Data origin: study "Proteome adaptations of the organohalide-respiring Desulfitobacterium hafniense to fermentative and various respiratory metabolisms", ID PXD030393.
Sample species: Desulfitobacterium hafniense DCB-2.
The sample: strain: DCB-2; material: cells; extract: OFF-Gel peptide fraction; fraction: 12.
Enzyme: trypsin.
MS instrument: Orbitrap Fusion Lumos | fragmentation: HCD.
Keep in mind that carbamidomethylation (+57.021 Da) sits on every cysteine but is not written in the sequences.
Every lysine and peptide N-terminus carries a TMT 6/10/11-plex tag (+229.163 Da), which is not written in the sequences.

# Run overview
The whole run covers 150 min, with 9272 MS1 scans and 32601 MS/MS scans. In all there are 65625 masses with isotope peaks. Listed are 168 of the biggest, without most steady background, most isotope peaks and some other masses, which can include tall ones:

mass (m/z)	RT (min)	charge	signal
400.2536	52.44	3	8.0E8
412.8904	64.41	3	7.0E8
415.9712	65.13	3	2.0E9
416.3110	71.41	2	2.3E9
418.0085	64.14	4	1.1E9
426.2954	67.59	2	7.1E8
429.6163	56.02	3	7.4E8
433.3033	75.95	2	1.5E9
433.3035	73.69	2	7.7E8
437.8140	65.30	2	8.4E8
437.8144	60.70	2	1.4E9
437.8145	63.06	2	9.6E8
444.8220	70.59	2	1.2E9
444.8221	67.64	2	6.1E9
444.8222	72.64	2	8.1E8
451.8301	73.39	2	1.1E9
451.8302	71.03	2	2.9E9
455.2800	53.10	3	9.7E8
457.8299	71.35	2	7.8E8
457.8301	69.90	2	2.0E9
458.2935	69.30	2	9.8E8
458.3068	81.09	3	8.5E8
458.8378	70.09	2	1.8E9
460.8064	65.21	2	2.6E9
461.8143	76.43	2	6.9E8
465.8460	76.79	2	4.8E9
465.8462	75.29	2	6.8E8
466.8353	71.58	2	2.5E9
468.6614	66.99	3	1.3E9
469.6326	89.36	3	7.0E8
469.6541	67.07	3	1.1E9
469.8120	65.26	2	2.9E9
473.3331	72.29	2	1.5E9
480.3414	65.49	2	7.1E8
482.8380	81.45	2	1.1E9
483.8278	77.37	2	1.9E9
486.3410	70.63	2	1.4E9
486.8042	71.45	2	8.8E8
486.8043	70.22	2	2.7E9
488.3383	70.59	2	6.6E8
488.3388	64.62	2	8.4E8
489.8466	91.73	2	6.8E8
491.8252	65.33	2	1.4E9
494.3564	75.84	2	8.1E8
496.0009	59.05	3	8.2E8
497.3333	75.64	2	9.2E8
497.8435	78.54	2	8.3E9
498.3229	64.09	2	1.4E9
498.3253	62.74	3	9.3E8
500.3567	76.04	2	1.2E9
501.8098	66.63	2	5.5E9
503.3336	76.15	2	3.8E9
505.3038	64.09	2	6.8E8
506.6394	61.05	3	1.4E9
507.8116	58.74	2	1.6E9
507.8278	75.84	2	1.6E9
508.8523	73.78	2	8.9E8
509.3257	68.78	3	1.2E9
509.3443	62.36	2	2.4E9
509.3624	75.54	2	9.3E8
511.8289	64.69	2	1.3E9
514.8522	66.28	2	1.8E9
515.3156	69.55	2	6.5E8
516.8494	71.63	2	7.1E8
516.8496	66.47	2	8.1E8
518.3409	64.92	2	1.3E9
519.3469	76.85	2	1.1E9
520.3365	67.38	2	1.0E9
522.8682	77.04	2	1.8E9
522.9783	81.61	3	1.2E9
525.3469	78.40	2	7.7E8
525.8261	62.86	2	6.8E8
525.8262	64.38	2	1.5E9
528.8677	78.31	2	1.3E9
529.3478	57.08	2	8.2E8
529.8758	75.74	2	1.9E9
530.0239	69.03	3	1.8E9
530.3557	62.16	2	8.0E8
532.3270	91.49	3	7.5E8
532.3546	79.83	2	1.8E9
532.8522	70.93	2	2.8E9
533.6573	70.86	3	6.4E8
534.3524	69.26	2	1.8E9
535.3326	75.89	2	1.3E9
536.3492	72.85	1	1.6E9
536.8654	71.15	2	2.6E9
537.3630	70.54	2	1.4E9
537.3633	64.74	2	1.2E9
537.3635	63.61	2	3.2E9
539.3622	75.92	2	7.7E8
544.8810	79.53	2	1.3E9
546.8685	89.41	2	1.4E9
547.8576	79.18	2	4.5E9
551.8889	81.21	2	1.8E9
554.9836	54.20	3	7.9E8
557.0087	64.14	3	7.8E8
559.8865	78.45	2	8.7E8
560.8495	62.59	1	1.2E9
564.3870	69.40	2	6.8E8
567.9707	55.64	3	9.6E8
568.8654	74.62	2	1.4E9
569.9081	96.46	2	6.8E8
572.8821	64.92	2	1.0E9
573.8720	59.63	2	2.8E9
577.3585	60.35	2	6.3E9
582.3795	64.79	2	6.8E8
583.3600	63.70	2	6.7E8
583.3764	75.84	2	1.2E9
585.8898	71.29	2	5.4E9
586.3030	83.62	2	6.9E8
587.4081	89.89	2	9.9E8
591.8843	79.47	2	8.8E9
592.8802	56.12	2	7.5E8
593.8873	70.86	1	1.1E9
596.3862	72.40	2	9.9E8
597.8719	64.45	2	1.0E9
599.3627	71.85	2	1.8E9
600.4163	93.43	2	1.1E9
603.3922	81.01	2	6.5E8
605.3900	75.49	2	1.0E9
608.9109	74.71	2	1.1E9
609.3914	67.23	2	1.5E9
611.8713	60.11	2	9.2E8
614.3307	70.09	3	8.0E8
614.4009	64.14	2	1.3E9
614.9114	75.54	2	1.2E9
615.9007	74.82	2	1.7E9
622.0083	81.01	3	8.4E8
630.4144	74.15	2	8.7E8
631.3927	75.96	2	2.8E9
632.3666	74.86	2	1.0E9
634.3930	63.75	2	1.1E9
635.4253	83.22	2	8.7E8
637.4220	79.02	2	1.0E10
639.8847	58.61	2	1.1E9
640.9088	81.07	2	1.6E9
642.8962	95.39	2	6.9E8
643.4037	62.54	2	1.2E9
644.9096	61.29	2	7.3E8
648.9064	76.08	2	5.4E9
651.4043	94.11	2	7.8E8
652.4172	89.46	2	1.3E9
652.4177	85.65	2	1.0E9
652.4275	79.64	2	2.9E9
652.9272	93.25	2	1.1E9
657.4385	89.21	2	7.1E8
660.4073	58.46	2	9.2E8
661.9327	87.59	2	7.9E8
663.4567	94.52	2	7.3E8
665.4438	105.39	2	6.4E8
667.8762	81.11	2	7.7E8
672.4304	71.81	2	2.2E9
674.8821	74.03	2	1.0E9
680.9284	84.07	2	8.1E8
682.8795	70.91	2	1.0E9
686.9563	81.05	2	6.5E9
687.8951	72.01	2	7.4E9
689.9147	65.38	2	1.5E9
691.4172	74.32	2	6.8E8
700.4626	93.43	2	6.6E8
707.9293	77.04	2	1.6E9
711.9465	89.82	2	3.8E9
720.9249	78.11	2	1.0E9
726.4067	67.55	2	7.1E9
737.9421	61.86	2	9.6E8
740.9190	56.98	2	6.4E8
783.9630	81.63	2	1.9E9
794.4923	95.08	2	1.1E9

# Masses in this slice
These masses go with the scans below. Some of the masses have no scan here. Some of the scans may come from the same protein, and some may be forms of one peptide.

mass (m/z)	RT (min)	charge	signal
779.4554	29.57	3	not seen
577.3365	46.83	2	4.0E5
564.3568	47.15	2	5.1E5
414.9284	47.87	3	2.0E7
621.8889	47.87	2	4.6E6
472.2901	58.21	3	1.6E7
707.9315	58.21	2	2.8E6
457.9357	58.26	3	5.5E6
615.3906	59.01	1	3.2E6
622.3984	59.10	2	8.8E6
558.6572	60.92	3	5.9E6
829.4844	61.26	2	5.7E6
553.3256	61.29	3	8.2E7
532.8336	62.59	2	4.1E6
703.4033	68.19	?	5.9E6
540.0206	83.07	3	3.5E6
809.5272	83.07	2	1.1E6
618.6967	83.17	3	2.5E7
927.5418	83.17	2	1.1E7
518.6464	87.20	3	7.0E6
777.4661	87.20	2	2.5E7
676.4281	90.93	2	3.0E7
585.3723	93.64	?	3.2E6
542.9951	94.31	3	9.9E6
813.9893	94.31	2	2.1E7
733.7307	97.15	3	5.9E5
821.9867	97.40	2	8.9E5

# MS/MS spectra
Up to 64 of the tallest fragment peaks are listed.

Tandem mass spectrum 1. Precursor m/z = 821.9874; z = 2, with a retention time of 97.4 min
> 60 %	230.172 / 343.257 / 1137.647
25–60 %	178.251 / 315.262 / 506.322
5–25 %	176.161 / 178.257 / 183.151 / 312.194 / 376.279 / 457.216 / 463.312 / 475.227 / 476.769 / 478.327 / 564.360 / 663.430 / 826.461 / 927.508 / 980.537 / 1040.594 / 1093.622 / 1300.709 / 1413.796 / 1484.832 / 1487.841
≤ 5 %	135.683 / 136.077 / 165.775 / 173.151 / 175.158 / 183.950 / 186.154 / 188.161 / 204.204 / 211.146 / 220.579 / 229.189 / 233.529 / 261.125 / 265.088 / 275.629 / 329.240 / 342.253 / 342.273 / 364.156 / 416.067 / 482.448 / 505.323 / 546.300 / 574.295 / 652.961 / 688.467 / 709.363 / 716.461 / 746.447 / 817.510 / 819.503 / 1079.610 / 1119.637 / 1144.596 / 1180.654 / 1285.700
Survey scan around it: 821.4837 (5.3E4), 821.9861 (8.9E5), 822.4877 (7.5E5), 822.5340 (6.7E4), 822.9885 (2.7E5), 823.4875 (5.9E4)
Rank 1: LYPLTM(+31.99)VTSK (very likely, 90%)
Assignments: 136.077 is Imm-Y; 183.151 is int(PL-CO); 211.146 is int(PL); 230.172 is cleaved tag; 261.125 is int(YP); 265.088 is int(TM(+31.99)); 312.194 is int(PLT); 315.262 is a1; 343.257 is b1; 364.156 is int(TM(+31.99)V); 376.279 is y1; 463.312 is y2; 475.227 is int(PLTM(+31.99)); 478.327 is a2; 506.322 is b2; 564.360 is y3; 574.295 is int(PLTM(+31.99)V); 663.430 is y4; 688.467 is a4; 716.461 is b4; 817.510 is b5; 826.461 is y5; 927.508 is y6; 980.537 is b6; 1040.594 is y7; 1079.610 is b7; 1119.637 is y8-H2O; 1137.647 is y8; 1180.654 is b8; 1300.709 is y9

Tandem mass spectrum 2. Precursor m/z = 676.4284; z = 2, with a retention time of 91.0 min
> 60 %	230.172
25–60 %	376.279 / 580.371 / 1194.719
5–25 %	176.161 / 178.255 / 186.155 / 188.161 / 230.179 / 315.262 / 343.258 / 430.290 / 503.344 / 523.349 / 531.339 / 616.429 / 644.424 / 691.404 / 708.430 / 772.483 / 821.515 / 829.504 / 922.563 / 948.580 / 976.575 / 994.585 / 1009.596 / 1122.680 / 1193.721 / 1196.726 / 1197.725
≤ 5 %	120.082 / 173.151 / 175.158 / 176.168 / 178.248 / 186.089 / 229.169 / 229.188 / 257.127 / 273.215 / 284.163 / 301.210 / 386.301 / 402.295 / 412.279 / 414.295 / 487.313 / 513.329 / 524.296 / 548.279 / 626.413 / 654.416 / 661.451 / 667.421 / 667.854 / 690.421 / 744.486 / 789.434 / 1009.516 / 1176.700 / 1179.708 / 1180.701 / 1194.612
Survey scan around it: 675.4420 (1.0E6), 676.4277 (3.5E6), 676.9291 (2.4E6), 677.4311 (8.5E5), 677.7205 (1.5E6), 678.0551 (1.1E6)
Rank 1: SITIQGFK (very likely, 90%); ISTIQGFK (long shot, 10%)
Assignments (first sequence): 120.082 is Imm-F; 230.172 is cleaved tag; 376.279 is y1; 402.295 is a2; 412.279 is b2-H2O; 430.290 is b2; 503.344 is a3; 513.329 is b3-H2O; 523.349 is y2; 531.339 is b3; 580.371 is y3; 616.429 is a4; 626.413 is b4-H2O; 644.424 is b4; 667.421 is precursor-H2O²⁺; 690.421 is y4-H2O; 691.404 is y4-NH3; 708.430 is y4; 744.486 is a5; 772.483 is b5; 821.515 is y5; 829.504 is b6; 922.563 is y6; 948.580 is a7; 976.575 is b7

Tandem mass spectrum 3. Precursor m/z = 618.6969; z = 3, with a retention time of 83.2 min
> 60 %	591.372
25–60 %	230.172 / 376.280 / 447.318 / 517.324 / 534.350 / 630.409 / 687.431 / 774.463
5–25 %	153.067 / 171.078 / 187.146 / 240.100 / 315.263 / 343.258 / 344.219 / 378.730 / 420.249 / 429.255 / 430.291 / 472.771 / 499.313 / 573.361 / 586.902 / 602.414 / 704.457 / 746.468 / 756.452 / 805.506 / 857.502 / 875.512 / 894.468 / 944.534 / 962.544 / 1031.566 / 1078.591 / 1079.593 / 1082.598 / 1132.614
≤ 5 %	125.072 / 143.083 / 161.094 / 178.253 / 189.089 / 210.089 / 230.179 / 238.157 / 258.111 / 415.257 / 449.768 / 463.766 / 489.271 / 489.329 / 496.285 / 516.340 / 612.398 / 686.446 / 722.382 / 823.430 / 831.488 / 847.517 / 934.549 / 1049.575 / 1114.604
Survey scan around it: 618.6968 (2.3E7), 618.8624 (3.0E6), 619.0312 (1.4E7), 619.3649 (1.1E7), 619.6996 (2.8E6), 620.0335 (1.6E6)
Rank 1: LSSLGSTSSTLGSAK (near certain, 99%)
Assignments: 161.094 is int(ST-CO); 171.078 is int(ST-H2O); 189.089 is int(ST); 230.172 is cleaved tag; 315.263 is a1; 343.258 is b1; 344.219 is y5-NH3²⁺; 376.280 is y1; 430.291 is b2; 447.318 is y2; 489.329 is a3; 499.313 is b3-H2O; 516.340 is y3-H2O; 517.324 is b3; 534.350 is y3; 573.361 is y4-H2O; 591.372 is y4; 602.414 is a4; 612.398 is b4-H2O; 630.409 is b4; 686.446 is y5-H2O; 687.431 is b5; 704.457 is y5; 746.468 is a6; 756.452 is b6-H2O; 774.463 is b6; 805.506 is y6; 847.517 is a7; 857.502 is b7-H2O; 875.512 is b7; 934.549 is a8; 944.534 is b8-H2O; 962.544 is b8; 1031.566 is b9-H2O; 1049.575 is b9; 1132.614 is b10-H2O

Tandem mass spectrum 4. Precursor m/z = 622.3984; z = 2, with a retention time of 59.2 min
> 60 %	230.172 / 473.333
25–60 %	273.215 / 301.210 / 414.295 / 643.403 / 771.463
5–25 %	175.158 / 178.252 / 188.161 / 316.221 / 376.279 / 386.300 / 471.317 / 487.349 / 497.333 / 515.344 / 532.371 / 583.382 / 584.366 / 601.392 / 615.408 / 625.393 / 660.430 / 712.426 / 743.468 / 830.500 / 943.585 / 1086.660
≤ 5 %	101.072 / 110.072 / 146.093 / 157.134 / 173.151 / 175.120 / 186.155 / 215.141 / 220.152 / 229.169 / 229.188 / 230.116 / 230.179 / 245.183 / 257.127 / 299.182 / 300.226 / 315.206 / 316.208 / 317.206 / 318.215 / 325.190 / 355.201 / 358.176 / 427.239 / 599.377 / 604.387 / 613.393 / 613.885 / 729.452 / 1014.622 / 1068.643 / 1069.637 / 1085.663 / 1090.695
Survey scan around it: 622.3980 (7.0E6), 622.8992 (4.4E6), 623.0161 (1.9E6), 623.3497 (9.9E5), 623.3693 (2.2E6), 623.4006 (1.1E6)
Rank 1: ALTQQPK (near certain, 99%)
Assignments: 101.072 is Imm-Q; 215.141 is int(LT); 230.116 is int(TQ); 230.172 is cleaved tag; 257.127 is int(QQ); 273.215 is a1; 301.210 is b1; 358.176 is int(TQQ); 376.279 is y1; 386.300 is a2; 414.295 is b2; 473.333 is y2; 487.349 is a3; 497.333 is b3-H2O; 515.344 is b3; 583.382 is y3-H2O; 584.366 is y3-NH3; 601.392 is y3; 613.393 is precursor-H2O²⁺; 613.885 is precursor-NH3²⁺; 615.408 is a4; 625.393 is b4-H2O; 643.403 is b4; 712.426 is y4-NH3; 729.452 is y4; 743.468 is a5; 771.463 is b5; 830.500 is y5; 943.585 is y6

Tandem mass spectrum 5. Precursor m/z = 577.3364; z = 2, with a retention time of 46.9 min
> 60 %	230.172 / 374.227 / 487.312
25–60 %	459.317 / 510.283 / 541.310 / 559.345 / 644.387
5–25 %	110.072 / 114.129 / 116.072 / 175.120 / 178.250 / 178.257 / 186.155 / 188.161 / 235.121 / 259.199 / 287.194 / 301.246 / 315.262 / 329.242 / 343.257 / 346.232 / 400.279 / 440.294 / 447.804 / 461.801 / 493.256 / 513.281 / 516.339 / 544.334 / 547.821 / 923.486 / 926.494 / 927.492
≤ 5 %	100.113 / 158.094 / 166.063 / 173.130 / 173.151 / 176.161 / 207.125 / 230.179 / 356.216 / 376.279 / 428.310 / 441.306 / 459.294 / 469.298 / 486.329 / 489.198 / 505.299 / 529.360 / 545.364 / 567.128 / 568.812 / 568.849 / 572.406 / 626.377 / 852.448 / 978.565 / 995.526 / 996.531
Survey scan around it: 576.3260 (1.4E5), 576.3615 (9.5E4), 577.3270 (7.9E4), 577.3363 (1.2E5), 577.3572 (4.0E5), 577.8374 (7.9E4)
Rank 1: VVTDPHTR (very likely, 95%)
Assignments: 110.072 is Imm-H; 158.094 is y1-NH3; 175.120 is y1; 230.172 is cleaved tag; 301.246 is a1; 329.242 is b1; 428.310 is b2; 493.256 is y4-NH3; 510.283 is y4; 529.360 is b3; 626.377 is b4-H2O; 644.387 is b4

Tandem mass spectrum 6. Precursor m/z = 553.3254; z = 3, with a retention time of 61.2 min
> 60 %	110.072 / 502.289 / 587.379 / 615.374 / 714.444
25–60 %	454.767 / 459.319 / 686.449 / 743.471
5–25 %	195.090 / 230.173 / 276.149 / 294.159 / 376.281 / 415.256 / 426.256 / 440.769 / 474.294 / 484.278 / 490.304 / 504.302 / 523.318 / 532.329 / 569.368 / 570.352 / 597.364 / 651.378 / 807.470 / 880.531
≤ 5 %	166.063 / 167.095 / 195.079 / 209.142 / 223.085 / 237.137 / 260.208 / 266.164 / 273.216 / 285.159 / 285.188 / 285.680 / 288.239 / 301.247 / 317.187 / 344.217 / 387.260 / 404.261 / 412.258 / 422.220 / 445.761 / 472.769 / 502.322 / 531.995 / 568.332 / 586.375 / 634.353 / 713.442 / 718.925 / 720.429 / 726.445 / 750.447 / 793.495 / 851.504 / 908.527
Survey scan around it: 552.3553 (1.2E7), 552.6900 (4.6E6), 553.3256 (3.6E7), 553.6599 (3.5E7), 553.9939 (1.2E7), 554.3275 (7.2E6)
Rank 1: GGASLVHGVQM(+15.99)K (near certain, 99%)
Assignments: 110.072 is Imm-H; 167.095 is int(HG-CO); 195.090 is int(HG); 209.142 is int(VH-CO); 230.173 is cleaved tag; 237.137 is int(VH); 285.159 is int(GVQ); 294.159 is int(VHG); 344.217 is b2; 376.281 is y1; 387.260 is a3; 415.256 is b3; 422.220 is int(HGVQ); 426.256 is b7²⁺; 440.769 is y6-CH4SO²⁺; 445.761 is b8-H2O²⁺; 454.767 is b8²⁺; 459.319 is y2-CH4SO; 472.769 is y6²⁺; 474.294 is a4; 484.278 is b4-H2O; 502.289 is b4; 504.302 is b9²⁺; 523.318 is y2; 531.995 is precursor-CH4SO³⁺; 568.332 is b10²⁺; 587.379 is a5; 597.364 is b5-H2O; 615.374 is b5; 634.353 is y3-NH3; 651.378 is y3; 686.449 is a6; 714.444 is b6; 743.471 is y5-CH4SO; 750.447 is y4; 807.470 is y5; 851.504 is b7; 880.531 is a8; 908.527 is b8

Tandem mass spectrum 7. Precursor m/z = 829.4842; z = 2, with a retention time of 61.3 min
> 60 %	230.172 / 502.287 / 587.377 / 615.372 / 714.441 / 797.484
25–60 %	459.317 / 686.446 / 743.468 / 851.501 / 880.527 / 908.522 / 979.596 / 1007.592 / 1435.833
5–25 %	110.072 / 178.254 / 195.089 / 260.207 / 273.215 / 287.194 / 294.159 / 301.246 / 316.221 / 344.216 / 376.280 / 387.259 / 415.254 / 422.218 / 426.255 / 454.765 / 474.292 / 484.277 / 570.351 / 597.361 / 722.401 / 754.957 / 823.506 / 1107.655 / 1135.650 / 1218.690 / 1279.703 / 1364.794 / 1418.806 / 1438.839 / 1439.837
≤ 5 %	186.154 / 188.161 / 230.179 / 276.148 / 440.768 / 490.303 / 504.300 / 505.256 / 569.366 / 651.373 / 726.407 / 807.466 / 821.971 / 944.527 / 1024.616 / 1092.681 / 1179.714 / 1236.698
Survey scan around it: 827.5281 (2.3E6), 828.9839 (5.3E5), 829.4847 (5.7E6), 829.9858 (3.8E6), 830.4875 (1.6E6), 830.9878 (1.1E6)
Same neutral mass as scan 6, at another charge and at about the same time. Shared peaks include that scan's b7, b7²⁺, b8, b8²⁺, b9²⁺, y1, y3 and y5.
Rank 1: GGASLVHGVQM(+15.99)K (near certain, 99%)
Assignments: 110.072 is Imm-H; 195.089 is int(HG); 230.172 is cleaved tag; 287.194 is b1; 294.159 is int(VHG); 316.221 is a2; 344.216 is b2; 376.280 is y1; 387.259 is a3; 415.254 is b3; 422.218 is int(HGVQ); 426.255 is b7²⁺; 454.765 is b8²⁺; 459.317 is y2-CH4SO; 474.292 is a4; 484.277 is b4-H2O; 502.287 is b4; 504.300 is b9²⁺; 587.377 is a5; 597.361 is b5-H2O; 615.372 is b5; 651.373 is y3; 686.446 is a6; 714.441 is b6; 743.468 is y5-CH4SO; 797.484 is precursor-CH4SO²⁺; 807.466 is y5; 823.506 is a7; 851.501 is b7; 880.527 is a8; 908.522 is b8; 944.527 is y6; 979.596 is a9; 1007.592 is b9; 1092.681 is y8-CH4SO; 1107.655 is a10; 1135.650 is b10; 1179.714 is y9-CH4SO; 1218.690 is b11-CH4SO

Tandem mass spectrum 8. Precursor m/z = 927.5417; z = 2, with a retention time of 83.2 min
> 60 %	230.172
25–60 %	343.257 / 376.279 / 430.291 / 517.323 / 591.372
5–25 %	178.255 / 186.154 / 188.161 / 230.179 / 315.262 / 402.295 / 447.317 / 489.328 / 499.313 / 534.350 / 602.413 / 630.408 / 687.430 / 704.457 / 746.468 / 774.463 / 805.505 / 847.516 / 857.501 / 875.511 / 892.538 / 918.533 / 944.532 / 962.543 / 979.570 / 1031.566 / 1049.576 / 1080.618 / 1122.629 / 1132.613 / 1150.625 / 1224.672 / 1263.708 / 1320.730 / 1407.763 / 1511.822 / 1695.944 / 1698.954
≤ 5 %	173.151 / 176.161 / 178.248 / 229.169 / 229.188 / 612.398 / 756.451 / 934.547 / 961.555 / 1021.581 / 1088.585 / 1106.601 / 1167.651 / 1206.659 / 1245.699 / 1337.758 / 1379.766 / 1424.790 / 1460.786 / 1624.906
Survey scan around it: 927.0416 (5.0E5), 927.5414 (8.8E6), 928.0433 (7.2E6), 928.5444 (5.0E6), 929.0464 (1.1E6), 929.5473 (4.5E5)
Same neutral mass as scan 3, at another charge and at about the same time. Shared peaks include that scan's b8, b9, y1, y2, y3, y4, y5 and y6.
Rank 1: LSSLGSTSSTLGSAK (near certain, 99%)
Assignments: 230.172 is cleaved tag; 315.262 is a1; 343.257 is b1; 376.279 is y1; 402.295 is a2; 430.291 is b2; 447.317 is y2; 489.328 is a3; 499.313 is b3-H2O; 517.323 is b3; 534.350 is y3; 591.372 is y4; 602.413 is a4; 612.398 is b4-H2O; 630.408 is b4; 687.430 is b5; 704.457 is y5; 746.468 is a6; 756.451 is b6-H2O; 774.463 is b6; 805.505 is y6; 847.516 is a7; 857.501 is b7-H2O; 875.511 is b7; 892.538 is y7; 918.533 is precursor-H2O²⁺; 934.547 is a8; 944.532 is b8-H2O; 961.555 is y8-H2O; 962.543 is b8; 979.570 is y8; 1021.581 is a9; 1031.566 is b9-H2O; 1049.576 is b9; 1080.618 is y9; 1122.629 is a10; 1132.613 is b10-H2O; 1150.625 is b10; 1167.651 is y10; 1206.659 is y11-H2O; 1224.672 is y11; 1245.699 is b11-H2O; 1263.708 is b11; 1320.730 is b12; 1337.758 is y12; 1379.766 is a13; 1407.763 is b13; 1424.790 is y13; 1460.786 is b14-H2O; 1511.822 is y14

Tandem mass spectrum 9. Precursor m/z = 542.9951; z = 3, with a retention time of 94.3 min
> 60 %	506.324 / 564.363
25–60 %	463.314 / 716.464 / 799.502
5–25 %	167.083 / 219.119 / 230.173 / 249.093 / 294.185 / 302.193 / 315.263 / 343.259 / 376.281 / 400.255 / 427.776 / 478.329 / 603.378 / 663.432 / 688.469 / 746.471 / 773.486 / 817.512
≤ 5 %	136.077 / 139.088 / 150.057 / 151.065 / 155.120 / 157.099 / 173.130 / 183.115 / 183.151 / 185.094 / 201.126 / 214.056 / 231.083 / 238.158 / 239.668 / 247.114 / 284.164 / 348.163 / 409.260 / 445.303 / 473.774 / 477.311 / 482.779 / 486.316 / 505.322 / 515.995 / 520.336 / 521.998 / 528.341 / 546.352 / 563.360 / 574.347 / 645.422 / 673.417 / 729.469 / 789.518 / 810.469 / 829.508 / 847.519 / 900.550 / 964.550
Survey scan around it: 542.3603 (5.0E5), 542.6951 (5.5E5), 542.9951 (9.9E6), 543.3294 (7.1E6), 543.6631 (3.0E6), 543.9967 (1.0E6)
Relative to scan 1, this peptide measures about 16.00 Da lighter. Shared peaks include that scan's b1, b2, b4, b5, y1, y2, y3 and y4. Shifted by that mass: that scan's b6 to 964.550, y5 to 810.469.
Rank 1: LYPLTM(+15.99)VTSK (near certain, 99%)
Assignments: 136.077 is Imm-Y; 173.130 is int(VT-CO); 183.115 is int(VT-H2O); 201.126 is int(VT); 219.119 is int(M(+15.99)V-CO); 230.173 is cleaved tag; 231.083 is int(TM(+15.99)-H2O); 247.114 is int(M(+15.99)V); 249.093 is int(TM(+15.99)); 315.263 is a1; 343.259 is b1; 348.163 is int(TM(+15.99)V); 376.281 is y1; 445.303 is y2-H2O; 463.314 is y2; 478.329 is a2; 506.324 is b2; 546.352 is y3-H2O; 564.363 is y3; 603.378 is b3; 645.422 is y4-H2O; 663.432 is y4; 688.469 is a4; 716.464 is b4; 746.471 is y5-CH4SO; 789.518 is a5; 799.502 is b5-H2O; 810.469 is y5; 817.512 is b5; 847.519 is y6-CH4SO; 900.550 is b6-CH4SO; 964.550 is b6

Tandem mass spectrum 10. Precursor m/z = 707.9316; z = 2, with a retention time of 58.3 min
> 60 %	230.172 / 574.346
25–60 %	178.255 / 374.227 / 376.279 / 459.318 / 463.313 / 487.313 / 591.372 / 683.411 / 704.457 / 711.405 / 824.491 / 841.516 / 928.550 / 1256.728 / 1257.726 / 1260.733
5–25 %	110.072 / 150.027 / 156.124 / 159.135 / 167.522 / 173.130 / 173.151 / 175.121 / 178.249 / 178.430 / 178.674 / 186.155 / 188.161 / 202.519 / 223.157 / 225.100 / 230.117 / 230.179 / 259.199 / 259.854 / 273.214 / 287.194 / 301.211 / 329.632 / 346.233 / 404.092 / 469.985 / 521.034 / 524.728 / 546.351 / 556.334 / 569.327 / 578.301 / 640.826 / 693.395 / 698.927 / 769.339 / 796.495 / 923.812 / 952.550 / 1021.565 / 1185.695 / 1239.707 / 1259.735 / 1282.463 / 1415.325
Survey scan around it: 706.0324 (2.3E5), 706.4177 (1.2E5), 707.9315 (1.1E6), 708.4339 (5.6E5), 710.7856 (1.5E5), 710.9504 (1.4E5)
Rank 1: GSLSHLQSK (near certain, 99%)
Assignments: 110.072 is Imm-H; 225.100 is int(SH); 230.172 is cleaved tag; 259.199 is a1; 287.194 is b1; 346.233 is a2; 374.227 is b2; 376.279 is y1; 459.318 is a3; 463.313 is y2; 487.313 is b3; 546.351 is a4; 556.334 is b4-H2O; 574.346 is b4; 591.372 is y3; 683.411 is a5; 693.395 is b5-H2O; 698.927 is precursor-H2O²⁺; 704.457 is y4; 711.405 is b5; 796.495 is a6; 824.491 is b6; 841.516 is y5; 928.550 is y6; 952.550 is b7; 1021.565 is b8-H2O

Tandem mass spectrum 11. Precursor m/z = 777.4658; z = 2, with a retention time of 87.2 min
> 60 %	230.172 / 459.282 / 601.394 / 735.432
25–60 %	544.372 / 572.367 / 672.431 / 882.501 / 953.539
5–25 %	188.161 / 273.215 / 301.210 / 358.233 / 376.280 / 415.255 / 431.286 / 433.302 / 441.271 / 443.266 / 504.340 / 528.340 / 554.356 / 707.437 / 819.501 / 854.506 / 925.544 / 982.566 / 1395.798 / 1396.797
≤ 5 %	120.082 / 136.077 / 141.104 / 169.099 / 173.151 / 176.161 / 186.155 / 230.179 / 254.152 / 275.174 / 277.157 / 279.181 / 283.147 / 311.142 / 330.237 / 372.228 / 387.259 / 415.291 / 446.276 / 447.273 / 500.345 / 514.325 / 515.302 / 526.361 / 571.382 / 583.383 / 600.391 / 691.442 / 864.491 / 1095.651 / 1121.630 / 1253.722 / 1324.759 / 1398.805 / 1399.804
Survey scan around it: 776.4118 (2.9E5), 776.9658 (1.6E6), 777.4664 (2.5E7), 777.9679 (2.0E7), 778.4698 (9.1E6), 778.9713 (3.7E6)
Rank 1: AGTIYFAPAGK (near certain, 99%)
Assignments: 120.082 is Imm-F; 136.077 is Imm-Y; 141.104 is int(AP-CO); 169.099 is int(AP); 230.172 is cleaved tag; 273.215 is a1; 277.157 is int(IY); 283.147 is int(YF-CO); 301.210 is b1; 311.142 is int(YF); 330.237 is a2; 358.233 is b2; 376.280 is y1; 415.291 is y2-H2O; 431.286 is a3; 433.302 is y2; 441.271 is b3-H2O; 459.282 is b3; 504.340 is y3; 544.372 is a4; 554.356 is b4-H2O; 572.367 is b4; 583.383 is y4-H2O; 601.394 is y4; 672.431 is y5; 707.437 is a5; 735.432 is b5; 819.501 is y6; 854.506 is a6; 864.491 is b6-H2O; 882.501 is b6; 925.544 is a7; 953.539 is b7; 982.566 is y7; 1095.651 is y8; 1121.630 is b9; 1253.722 is y10

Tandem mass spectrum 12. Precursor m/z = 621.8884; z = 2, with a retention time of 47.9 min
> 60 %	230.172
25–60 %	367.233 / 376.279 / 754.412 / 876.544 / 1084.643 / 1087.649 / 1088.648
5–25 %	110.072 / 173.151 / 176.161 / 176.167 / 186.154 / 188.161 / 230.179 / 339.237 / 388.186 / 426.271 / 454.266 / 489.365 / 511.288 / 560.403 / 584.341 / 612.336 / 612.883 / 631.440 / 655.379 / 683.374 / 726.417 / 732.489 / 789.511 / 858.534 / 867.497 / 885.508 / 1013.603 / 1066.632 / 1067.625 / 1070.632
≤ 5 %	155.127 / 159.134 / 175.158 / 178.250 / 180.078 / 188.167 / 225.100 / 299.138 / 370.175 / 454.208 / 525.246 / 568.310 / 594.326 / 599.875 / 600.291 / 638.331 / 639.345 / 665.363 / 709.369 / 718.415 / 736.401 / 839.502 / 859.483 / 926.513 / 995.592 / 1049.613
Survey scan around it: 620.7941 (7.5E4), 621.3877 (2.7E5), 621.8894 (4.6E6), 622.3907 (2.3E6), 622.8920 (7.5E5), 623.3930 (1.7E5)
Rank 1: HSGTAAIK (near certain, 99%)
Assignments: 110.072 is Imm-H; 230.172 is cleaved tag; 339.237 is a1; 367.233 is b1; 376.279 is y1; 426.271 is a2; 454.266 is b2; 489.365 is y2; 511.288 is b3; 560.403 is y3; 584.341 is a4; 594.326 is b4-H2O; 612.336 is b4; 612.883 is precursor-H2O²⁺; 631.440 is y4; 655.379 is a5; 665.363 is b5-H2O; 683.374 is b5; 726.417 is a6; 732.489 is y5; 736.401 is b6-H2O; 754.412 is b6; 789.511 is y6; 839.502 is a7; 858.534 is y7-H2O; 867.497 is b7; 876.544 is y7

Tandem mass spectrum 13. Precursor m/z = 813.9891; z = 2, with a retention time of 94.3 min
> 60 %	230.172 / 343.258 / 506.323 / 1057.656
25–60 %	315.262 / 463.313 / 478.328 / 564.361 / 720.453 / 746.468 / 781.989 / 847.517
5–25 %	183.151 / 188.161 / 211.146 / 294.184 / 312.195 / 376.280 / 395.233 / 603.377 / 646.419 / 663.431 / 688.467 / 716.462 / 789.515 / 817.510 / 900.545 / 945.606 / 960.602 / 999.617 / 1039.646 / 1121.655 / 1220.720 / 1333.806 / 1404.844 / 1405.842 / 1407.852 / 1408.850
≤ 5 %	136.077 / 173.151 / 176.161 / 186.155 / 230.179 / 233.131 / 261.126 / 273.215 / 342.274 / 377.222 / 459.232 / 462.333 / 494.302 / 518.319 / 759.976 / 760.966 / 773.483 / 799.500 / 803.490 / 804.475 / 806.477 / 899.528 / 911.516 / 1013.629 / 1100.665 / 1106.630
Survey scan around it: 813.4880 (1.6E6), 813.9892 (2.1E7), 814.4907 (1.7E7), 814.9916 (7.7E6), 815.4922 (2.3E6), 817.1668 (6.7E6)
Same neutral mass as scan 9, in a different charge state and at about the same time. The peaks in common include scan 9's b2, b3, b4, b5, y1, y2, y3 and y4.
Rank 1: LYPLTM(+15.99)VTSK (near certain, 99%)
Assignments: 136.077 is Imm-Y; 183.151 is int(PL-CO); 211.146 is int(PL); 230.172 is cleaved tag; 233.131 is int(YP-CO); 261.126 is int(YP); 294.184 is int(PLT-H2O); 312.195 is int(PLT); 315.262 is a1; 343.258 is b1; 376.280 is y1; 459.232 is int(PLTM(+15.99)); 463.313 is y2; 478.328 is a2; 506.323 is b2; 564.361 is y3; 603.377 is b3; 663.431 is y4; 688.467 is a4; 716.462 is b4; 746.468 is y5-CH4SO; 781.989 is precursor-CH4SO²⁺; 789.515 is a5; 799.500 is b5-H2O; 817.510 is b5; 847.517 is y6-CH4SO; 900.545 is b6-CH4SO; 911.516 is y6; 960.602 is y7-CH4SO; 999.617 is b7-CH4SO; 1057.656 is y8-CH4SO; 1100.665 is b8-CH4SO; 1121.655 is y8; 1220.720 is y9-CH4SO

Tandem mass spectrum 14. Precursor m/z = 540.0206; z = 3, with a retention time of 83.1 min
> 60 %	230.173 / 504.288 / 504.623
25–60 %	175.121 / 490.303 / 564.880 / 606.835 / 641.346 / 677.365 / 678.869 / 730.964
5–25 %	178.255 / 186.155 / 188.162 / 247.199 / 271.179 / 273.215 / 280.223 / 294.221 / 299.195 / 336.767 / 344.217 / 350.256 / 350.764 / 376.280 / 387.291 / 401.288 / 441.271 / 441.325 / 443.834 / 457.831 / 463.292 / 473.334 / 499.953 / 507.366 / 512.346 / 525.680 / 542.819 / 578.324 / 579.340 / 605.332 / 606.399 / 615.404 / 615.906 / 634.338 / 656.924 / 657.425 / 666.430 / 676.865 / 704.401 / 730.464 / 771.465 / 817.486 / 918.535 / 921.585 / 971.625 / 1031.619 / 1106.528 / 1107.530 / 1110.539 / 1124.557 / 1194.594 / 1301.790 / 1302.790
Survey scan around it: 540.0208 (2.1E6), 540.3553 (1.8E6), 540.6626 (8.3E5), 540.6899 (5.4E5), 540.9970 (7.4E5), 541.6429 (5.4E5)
Rank 1: KLTIVDTTLR (near certain, 99%)
Assignments: 175.121 is y1; 230.173 is cleaved tag; 271.179 is y2-NH3; 294.221 is b1²⁺; 350.764 is b2²⁺; 401.288 is b3²⁺; 457.831 is b4²⁺; 490.303 is y4; 507.366 is b5²⁺; 564.880 is b6²⁺; 605.332 is y5; 606.399 is b7-H2O²⁺; 615.404 is b7²⁺; 615.906 is b7²⁺ 13C; 656.924 is b8-H2O²⁺; 657.425 is b8-H2O²⁺ 13C; 704.401 is y6; 817.486 is y7; 918.535 is y8; 1031.619 is y9

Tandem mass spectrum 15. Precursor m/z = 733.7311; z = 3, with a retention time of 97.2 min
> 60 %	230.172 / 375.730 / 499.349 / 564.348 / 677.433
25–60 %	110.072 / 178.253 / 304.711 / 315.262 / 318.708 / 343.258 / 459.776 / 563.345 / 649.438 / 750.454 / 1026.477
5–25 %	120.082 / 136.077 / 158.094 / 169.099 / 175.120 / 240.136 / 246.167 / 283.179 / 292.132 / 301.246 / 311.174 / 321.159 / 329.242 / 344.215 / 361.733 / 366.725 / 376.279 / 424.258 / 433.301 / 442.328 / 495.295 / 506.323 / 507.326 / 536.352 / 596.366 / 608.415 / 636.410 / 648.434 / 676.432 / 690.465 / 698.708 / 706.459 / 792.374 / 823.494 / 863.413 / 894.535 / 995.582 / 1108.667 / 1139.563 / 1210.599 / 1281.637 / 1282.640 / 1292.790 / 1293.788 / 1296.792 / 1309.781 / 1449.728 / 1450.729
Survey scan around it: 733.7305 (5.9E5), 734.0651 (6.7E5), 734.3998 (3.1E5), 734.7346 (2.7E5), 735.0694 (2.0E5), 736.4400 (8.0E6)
Rank 1: VLGHNPAAALYASGFYYR (near certain, 99%)
Assignments: 110.072 is Imm-H; 120.082 is Imm-F; 136.077 is Imm-Y; 158.094 is y1-NH3; 169.099 is int(PA); 175.120 is y1; 230.172 is cleaved tag; 240.136 is int(PAA); 292.132 is int(SGF); 301.246 is a1; 311.174 is int(PAAA); 318.708 is b4²⁺; 321.159 is y2-NH3; 329.242 is b1; 366.725 is b5-H2O²⁺; 375.730 is b5²⁺; 424.258 is b6²⁺; 442.328 is b2; 459.776 is b7²⁺; 495.295 is b8²⁺; 499.349 is b3; 608.415 is a4; 636.410 is b4; 750.454 is b5; 792.374 is y6; 863.413 is y7; 1026.477 is y8; 1139.563 is y9; 1210.599 is y10; 1281.637 is y11; 1282.640 is y11 13C; 1449.728 is y13; 1450.729 is y13 13C

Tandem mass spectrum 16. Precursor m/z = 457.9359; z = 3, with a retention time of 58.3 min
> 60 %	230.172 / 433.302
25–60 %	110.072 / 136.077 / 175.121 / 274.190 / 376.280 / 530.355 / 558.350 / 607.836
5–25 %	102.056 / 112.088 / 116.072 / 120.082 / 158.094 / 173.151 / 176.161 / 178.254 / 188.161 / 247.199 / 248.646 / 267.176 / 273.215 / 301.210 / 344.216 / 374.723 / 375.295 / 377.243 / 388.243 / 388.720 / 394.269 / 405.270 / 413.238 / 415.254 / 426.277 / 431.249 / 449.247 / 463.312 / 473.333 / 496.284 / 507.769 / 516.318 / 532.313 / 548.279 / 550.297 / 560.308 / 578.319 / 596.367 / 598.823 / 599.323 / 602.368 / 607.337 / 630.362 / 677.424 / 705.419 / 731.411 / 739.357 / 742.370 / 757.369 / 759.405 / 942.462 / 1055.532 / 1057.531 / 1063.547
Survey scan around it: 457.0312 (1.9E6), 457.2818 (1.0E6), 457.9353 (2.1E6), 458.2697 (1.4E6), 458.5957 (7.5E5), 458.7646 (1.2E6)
Rank 1: FRNEYGK (near certain, 98%)
Assignments: 102.056 is Imm-E; 112.088 is Imm-R-NH3; 120.082 is Imm-F; 136.077 is Imm-Y; 230.172 is cleaved tag; 267.176 is b2²⁺; 376.280 is y1; 377.243 is b1; 388.720 is b4²⁺; 433.302 is y2; 516.318 is b2-NH3; 596.367 is y3; 630.362 is b3-NH3; 759.405 is b4-NH3

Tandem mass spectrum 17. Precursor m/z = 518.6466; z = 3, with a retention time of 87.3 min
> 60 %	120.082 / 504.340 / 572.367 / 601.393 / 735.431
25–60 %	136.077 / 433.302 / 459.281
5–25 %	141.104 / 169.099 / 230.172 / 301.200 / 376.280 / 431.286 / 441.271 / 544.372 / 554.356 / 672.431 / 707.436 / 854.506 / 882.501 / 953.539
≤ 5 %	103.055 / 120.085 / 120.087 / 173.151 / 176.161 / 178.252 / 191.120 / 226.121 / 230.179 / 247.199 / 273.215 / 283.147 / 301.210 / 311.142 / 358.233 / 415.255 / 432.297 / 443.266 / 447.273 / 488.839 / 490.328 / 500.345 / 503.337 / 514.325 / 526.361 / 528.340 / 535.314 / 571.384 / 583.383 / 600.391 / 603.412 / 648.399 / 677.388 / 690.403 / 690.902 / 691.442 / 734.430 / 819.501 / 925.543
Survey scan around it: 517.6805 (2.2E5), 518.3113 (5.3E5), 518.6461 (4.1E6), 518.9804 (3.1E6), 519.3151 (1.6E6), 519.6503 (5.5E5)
Same neutral mass as scan 11, at another charge and at about the same time. The peaks in common include that scan's b6, b7, y1, y2, y3, y4, y5 and y6.
Rank 1: AGTIYFAPAGK (near certain, 99%)
Assignments: 120.082 is Imm-F; 136.077 is Imm-Y; 141.104 is int(AP-CO); 169.099 is int(AP); 226.121 is int(PAG); 230.172 is cleaved tag; 273.215 is a1; 283.147 is int(YF-CO); 301.200 is y4²⁺; 301.210 is b1; 311.142 is int(YF); 358.233 is b2; 376.280 is y1; 431.286 is a3; 433.302 is y2; 441.271 is b3-H2O; 459.281 is b3; 504.340 is y3; 544.372 is a4; 554.356 is b4-H2O; 572.367 is b4; 583.383 is y4-H2O; 601.393 is y4; 672.431 is y5; 707.436 is a5; 735.431 is b5; 819.501 is y6; 854.506 is a6; 882.501 is b6; 925.543 is a7; 953.539 is b7

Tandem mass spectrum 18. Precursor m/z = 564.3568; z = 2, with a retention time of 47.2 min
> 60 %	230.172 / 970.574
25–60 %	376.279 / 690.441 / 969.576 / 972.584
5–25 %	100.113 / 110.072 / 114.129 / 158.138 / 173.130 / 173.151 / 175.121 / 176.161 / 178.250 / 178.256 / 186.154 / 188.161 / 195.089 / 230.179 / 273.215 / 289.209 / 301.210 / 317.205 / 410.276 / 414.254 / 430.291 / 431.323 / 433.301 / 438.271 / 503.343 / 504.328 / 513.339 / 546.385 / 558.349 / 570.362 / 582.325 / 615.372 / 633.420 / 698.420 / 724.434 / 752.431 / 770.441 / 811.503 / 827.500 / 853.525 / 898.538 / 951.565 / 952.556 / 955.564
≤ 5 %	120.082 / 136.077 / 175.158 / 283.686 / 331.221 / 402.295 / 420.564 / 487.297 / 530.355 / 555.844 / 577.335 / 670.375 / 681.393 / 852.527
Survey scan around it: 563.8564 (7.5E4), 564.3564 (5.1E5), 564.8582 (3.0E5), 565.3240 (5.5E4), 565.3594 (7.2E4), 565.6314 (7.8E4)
Rank 1: AHGSIGK (near certain, 99%)
Assignments: 110.072 is Imm-H; 230.172 is cleaved tag; 273.215 is a1; 301.210 is b1; 376.279 is y1; 410.276 is a2; 414.254 is y6²⁺; 433.301 is y2; 438.271 is b2; 546.385 is y3; 555.844 is precursor-NH3²⁺; 582.325 is b4; 633.420 is y4; 690.441 is y5; 724.434 is a6; 752.431 is b6; 827.500 is y6

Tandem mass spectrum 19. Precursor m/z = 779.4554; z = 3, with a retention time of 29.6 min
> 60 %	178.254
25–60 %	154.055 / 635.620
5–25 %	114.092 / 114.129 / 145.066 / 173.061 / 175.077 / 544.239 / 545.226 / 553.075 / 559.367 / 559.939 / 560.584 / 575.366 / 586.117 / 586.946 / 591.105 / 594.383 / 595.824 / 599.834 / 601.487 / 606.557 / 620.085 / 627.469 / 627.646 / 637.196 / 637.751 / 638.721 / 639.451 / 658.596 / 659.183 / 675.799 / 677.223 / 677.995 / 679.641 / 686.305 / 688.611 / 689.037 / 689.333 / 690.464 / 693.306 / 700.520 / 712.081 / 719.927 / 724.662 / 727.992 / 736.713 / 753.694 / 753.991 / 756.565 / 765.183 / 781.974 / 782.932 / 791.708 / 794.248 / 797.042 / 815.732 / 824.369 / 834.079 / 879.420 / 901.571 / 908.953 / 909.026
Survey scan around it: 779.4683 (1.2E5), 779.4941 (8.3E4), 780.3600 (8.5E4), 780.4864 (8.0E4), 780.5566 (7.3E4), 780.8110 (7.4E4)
Rank 1: no confident match

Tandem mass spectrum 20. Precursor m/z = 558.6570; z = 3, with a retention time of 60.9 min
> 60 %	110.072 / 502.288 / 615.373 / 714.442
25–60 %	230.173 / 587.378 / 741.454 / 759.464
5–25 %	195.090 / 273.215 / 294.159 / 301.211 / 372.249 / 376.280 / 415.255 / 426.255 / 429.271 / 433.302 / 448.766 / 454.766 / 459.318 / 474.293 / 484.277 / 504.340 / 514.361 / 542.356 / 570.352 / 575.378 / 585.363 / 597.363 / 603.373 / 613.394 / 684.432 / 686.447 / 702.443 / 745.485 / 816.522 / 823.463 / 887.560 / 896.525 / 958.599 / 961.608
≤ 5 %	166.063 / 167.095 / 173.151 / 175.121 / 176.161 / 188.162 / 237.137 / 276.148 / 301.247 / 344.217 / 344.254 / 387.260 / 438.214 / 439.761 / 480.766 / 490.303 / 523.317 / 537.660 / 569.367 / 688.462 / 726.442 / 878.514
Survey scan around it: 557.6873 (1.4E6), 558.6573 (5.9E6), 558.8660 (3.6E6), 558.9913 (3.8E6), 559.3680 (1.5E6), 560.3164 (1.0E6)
Compared with scan 6, this peptide measures about 15.99 Da heavier. The peaks in common include scan 6's b2, b3, b4, b5, b6, b7²⁺, b8²⁺ and y1. Moved by the same mass, divided by the ion's charge: that scan's y5 to 823.463, y6²⁺ to 480.766.
Rank 1: GGASLVHGVQM(+31.99)K (very likely, 85%)
Assignments: 110.072 is Imm-H; 167.095 is int(HG-CO); 195.090 is int(HG); 230.173 is cleaved tag; 237.137 is int(VH); 294.159 is int(VHG); 344.217 is b2; 376.280 is y1; 387.260 is a3; 415.255 is b3; 426.255 is b7²⁺; 454.766 is b8²⁺; 474.293 is a4; 480.766 is y6²⁺; 484.277 is b4-H2O; 502.288 is b4; 587.378 is a5; 597.363 is b5-H2O; 615.373 is b5; 686.447 is a6; 714.442 is b6; 823.463 is y5

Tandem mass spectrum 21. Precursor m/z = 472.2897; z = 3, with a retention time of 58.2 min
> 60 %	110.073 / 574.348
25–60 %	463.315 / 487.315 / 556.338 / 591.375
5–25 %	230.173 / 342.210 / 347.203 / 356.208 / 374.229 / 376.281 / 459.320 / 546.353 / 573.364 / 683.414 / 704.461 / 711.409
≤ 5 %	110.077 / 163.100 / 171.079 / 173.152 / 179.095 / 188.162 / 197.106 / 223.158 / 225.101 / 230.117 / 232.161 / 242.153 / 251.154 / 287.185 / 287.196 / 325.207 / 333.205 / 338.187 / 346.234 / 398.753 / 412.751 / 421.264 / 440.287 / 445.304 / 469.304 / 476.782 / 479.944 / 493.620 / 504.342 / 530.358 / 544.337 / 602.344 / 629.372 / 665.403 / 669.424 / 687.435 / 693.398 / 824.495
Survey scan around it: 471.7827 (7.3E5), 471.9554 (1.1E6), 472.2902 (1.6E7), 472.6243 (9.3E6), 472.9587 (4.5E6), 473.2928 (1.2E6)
Same neutral mass as scan 10, in a different charge state and at about the same time. Recurring here: scan 10's b3, b4, b5, b6, y1, y2, y3 and y4.
Rank 1: GSLSHLQSK (near certain, 99%)
Assignments: 110.073 is Imm-H; 197.106 is int(SH-CO); 223.158 is y2-H2O²⁺; 225.101 is int(SH); 230.173 is cleaved tag; 232.161 is y2²⁺; 242.153 is int(LQ); 251.154 is int(HL); 287.185 is y3-H2O²⁺; 287.196 is b1; 338.187 is int(LSH); 346.234 is a2; 347.203 is b5-H2O²⁺; 356.208 is b5²⁺; 374.229 is b2; 376.281 is y1; 412.751 is b6²⁺; 421.264 is y5²⁺; 445.304 is y2-H2O; 459.320 is a3; 463.315 is y2; 469.304 is b3-H2O; 476.782 is b7²⁺; 487.315 is b3; 546.353 is a4; 556.338 is b4-H2O; 573.364 is y3-H2O; 574.348 is b4; 591.375 is y3; 683.414 is a5; 687.435 is y4-NH3; 693.398 is b5-H2O; 704.461 is y4; 711.409 is b5; 824.495 is b6

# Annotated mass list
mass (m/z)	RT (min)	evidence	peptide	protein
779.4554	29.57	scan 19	no label	-
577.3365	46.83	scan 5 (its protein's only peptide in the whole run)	VVTDPHTR	Cytoplasmic chaperone TorD family protein (B8FXT7) (rests on one peptide)
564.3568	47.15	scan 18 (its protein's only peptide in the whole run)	AHGSIGK	Sigma54 specific transcriptional regulator, Fis family (B8FYI7) (rests on one peptide)
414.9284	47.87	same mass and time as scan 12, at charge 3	HSGTAAIK	Homocitrate synthase (B8FP49)
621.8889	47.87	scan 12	HSGTAAIK	Homocitrate synthase (B8FP49)
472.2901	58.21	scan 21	GSLSHLQSK	smc
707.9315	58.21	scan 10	GSLSHLQSK	smc
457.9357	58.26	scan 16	FRNEYGK	Homocitrate synthase (B8FP49)
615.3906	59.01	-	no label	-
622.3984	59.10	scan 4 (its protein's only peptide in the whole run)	ALTQQPK	ABC transporter related (B8G1N9) (rests on one peptide)
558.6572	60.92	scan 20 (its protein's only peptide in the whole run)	GGASLVHGVQM(+31.99)K	Alkylhydroperoxidase like protein, AhpD family (B8FR49) (rests on one peptide)
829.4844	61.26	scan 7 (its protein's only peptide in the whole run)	GGASLVHGVQM(+15.99)K	Alkylhydroperoxidase like protein, AhpD family (B8FR49) (rests on one peptide)
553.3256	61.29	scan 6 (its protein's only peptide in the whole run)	GGASLVHGVQM(+15.99)K	Alkylhydroperoxidase like protein, AhpD family (B8FR49) (rests on one peptide)
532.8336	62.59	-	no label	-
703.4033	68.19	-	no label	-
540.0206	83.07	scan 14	KLTIVDTTLR	Homocitrate synthase (B8FP49)
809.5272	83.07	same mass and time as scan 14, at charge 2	KLTIVDTTLR	Homocitrate synthase (B8FP49)
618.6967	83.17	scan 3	LSSLGSTSSTLGSAK	cheB
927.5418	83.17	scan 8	LSSLGSTSSTLGSAK	cheB
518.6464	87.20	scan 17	AGTIYFAPAGK	cheB
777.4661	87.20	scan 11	AGTIYFAPAGK	cheB
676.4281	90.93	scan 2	SITIQGFK	smc
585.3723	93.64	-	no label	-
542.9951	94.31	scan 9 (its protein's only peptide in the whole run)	LYPLTM(+15.99)VTSK	Glucose-1-phosphate thymidylyltransferase (B8FWH6) (rests on one peptide)
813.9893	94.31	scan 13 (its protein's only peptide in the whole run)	LYPLTM(+15.99)VTSK	Glucose-1-phosphate thymidylyltransferase (B8FWH6) (rests on one peptide)
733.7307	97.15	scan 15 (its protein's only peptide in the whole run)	VLGHNPAAALYASGFYYR	Metal-binding protein (B8FWS8) (rests on one peptide)
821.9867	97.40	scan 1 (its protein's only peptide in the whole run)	LYPLTM(+31.99)VTSK	Glucose-1-phosphate thymidylyltransferase (B8FWH6) (rests on one peptide)

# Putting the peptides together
- Scans 2, 10 and 21: 2 peptides of Chromosome partition protein Smc (smc, Q24U48). These scans cover residues 13-20 and 392-400 of its 1198 residues.
- Scans 3, 8, 11 and 17: 2 peptides of Protein-glutamate methylesterase/protein-glutamine glutaminase (cheB, B8FTR9). These scans cover residues 173-187 and 269-279 of its 392 residues.
- Scans 12, 14 and 16: 3 peptides of Homocitrate synthase (Dhaf_1522, B8FP49). These scans cover residues 5-14, 320-327 and 330-336 of its 387 residues.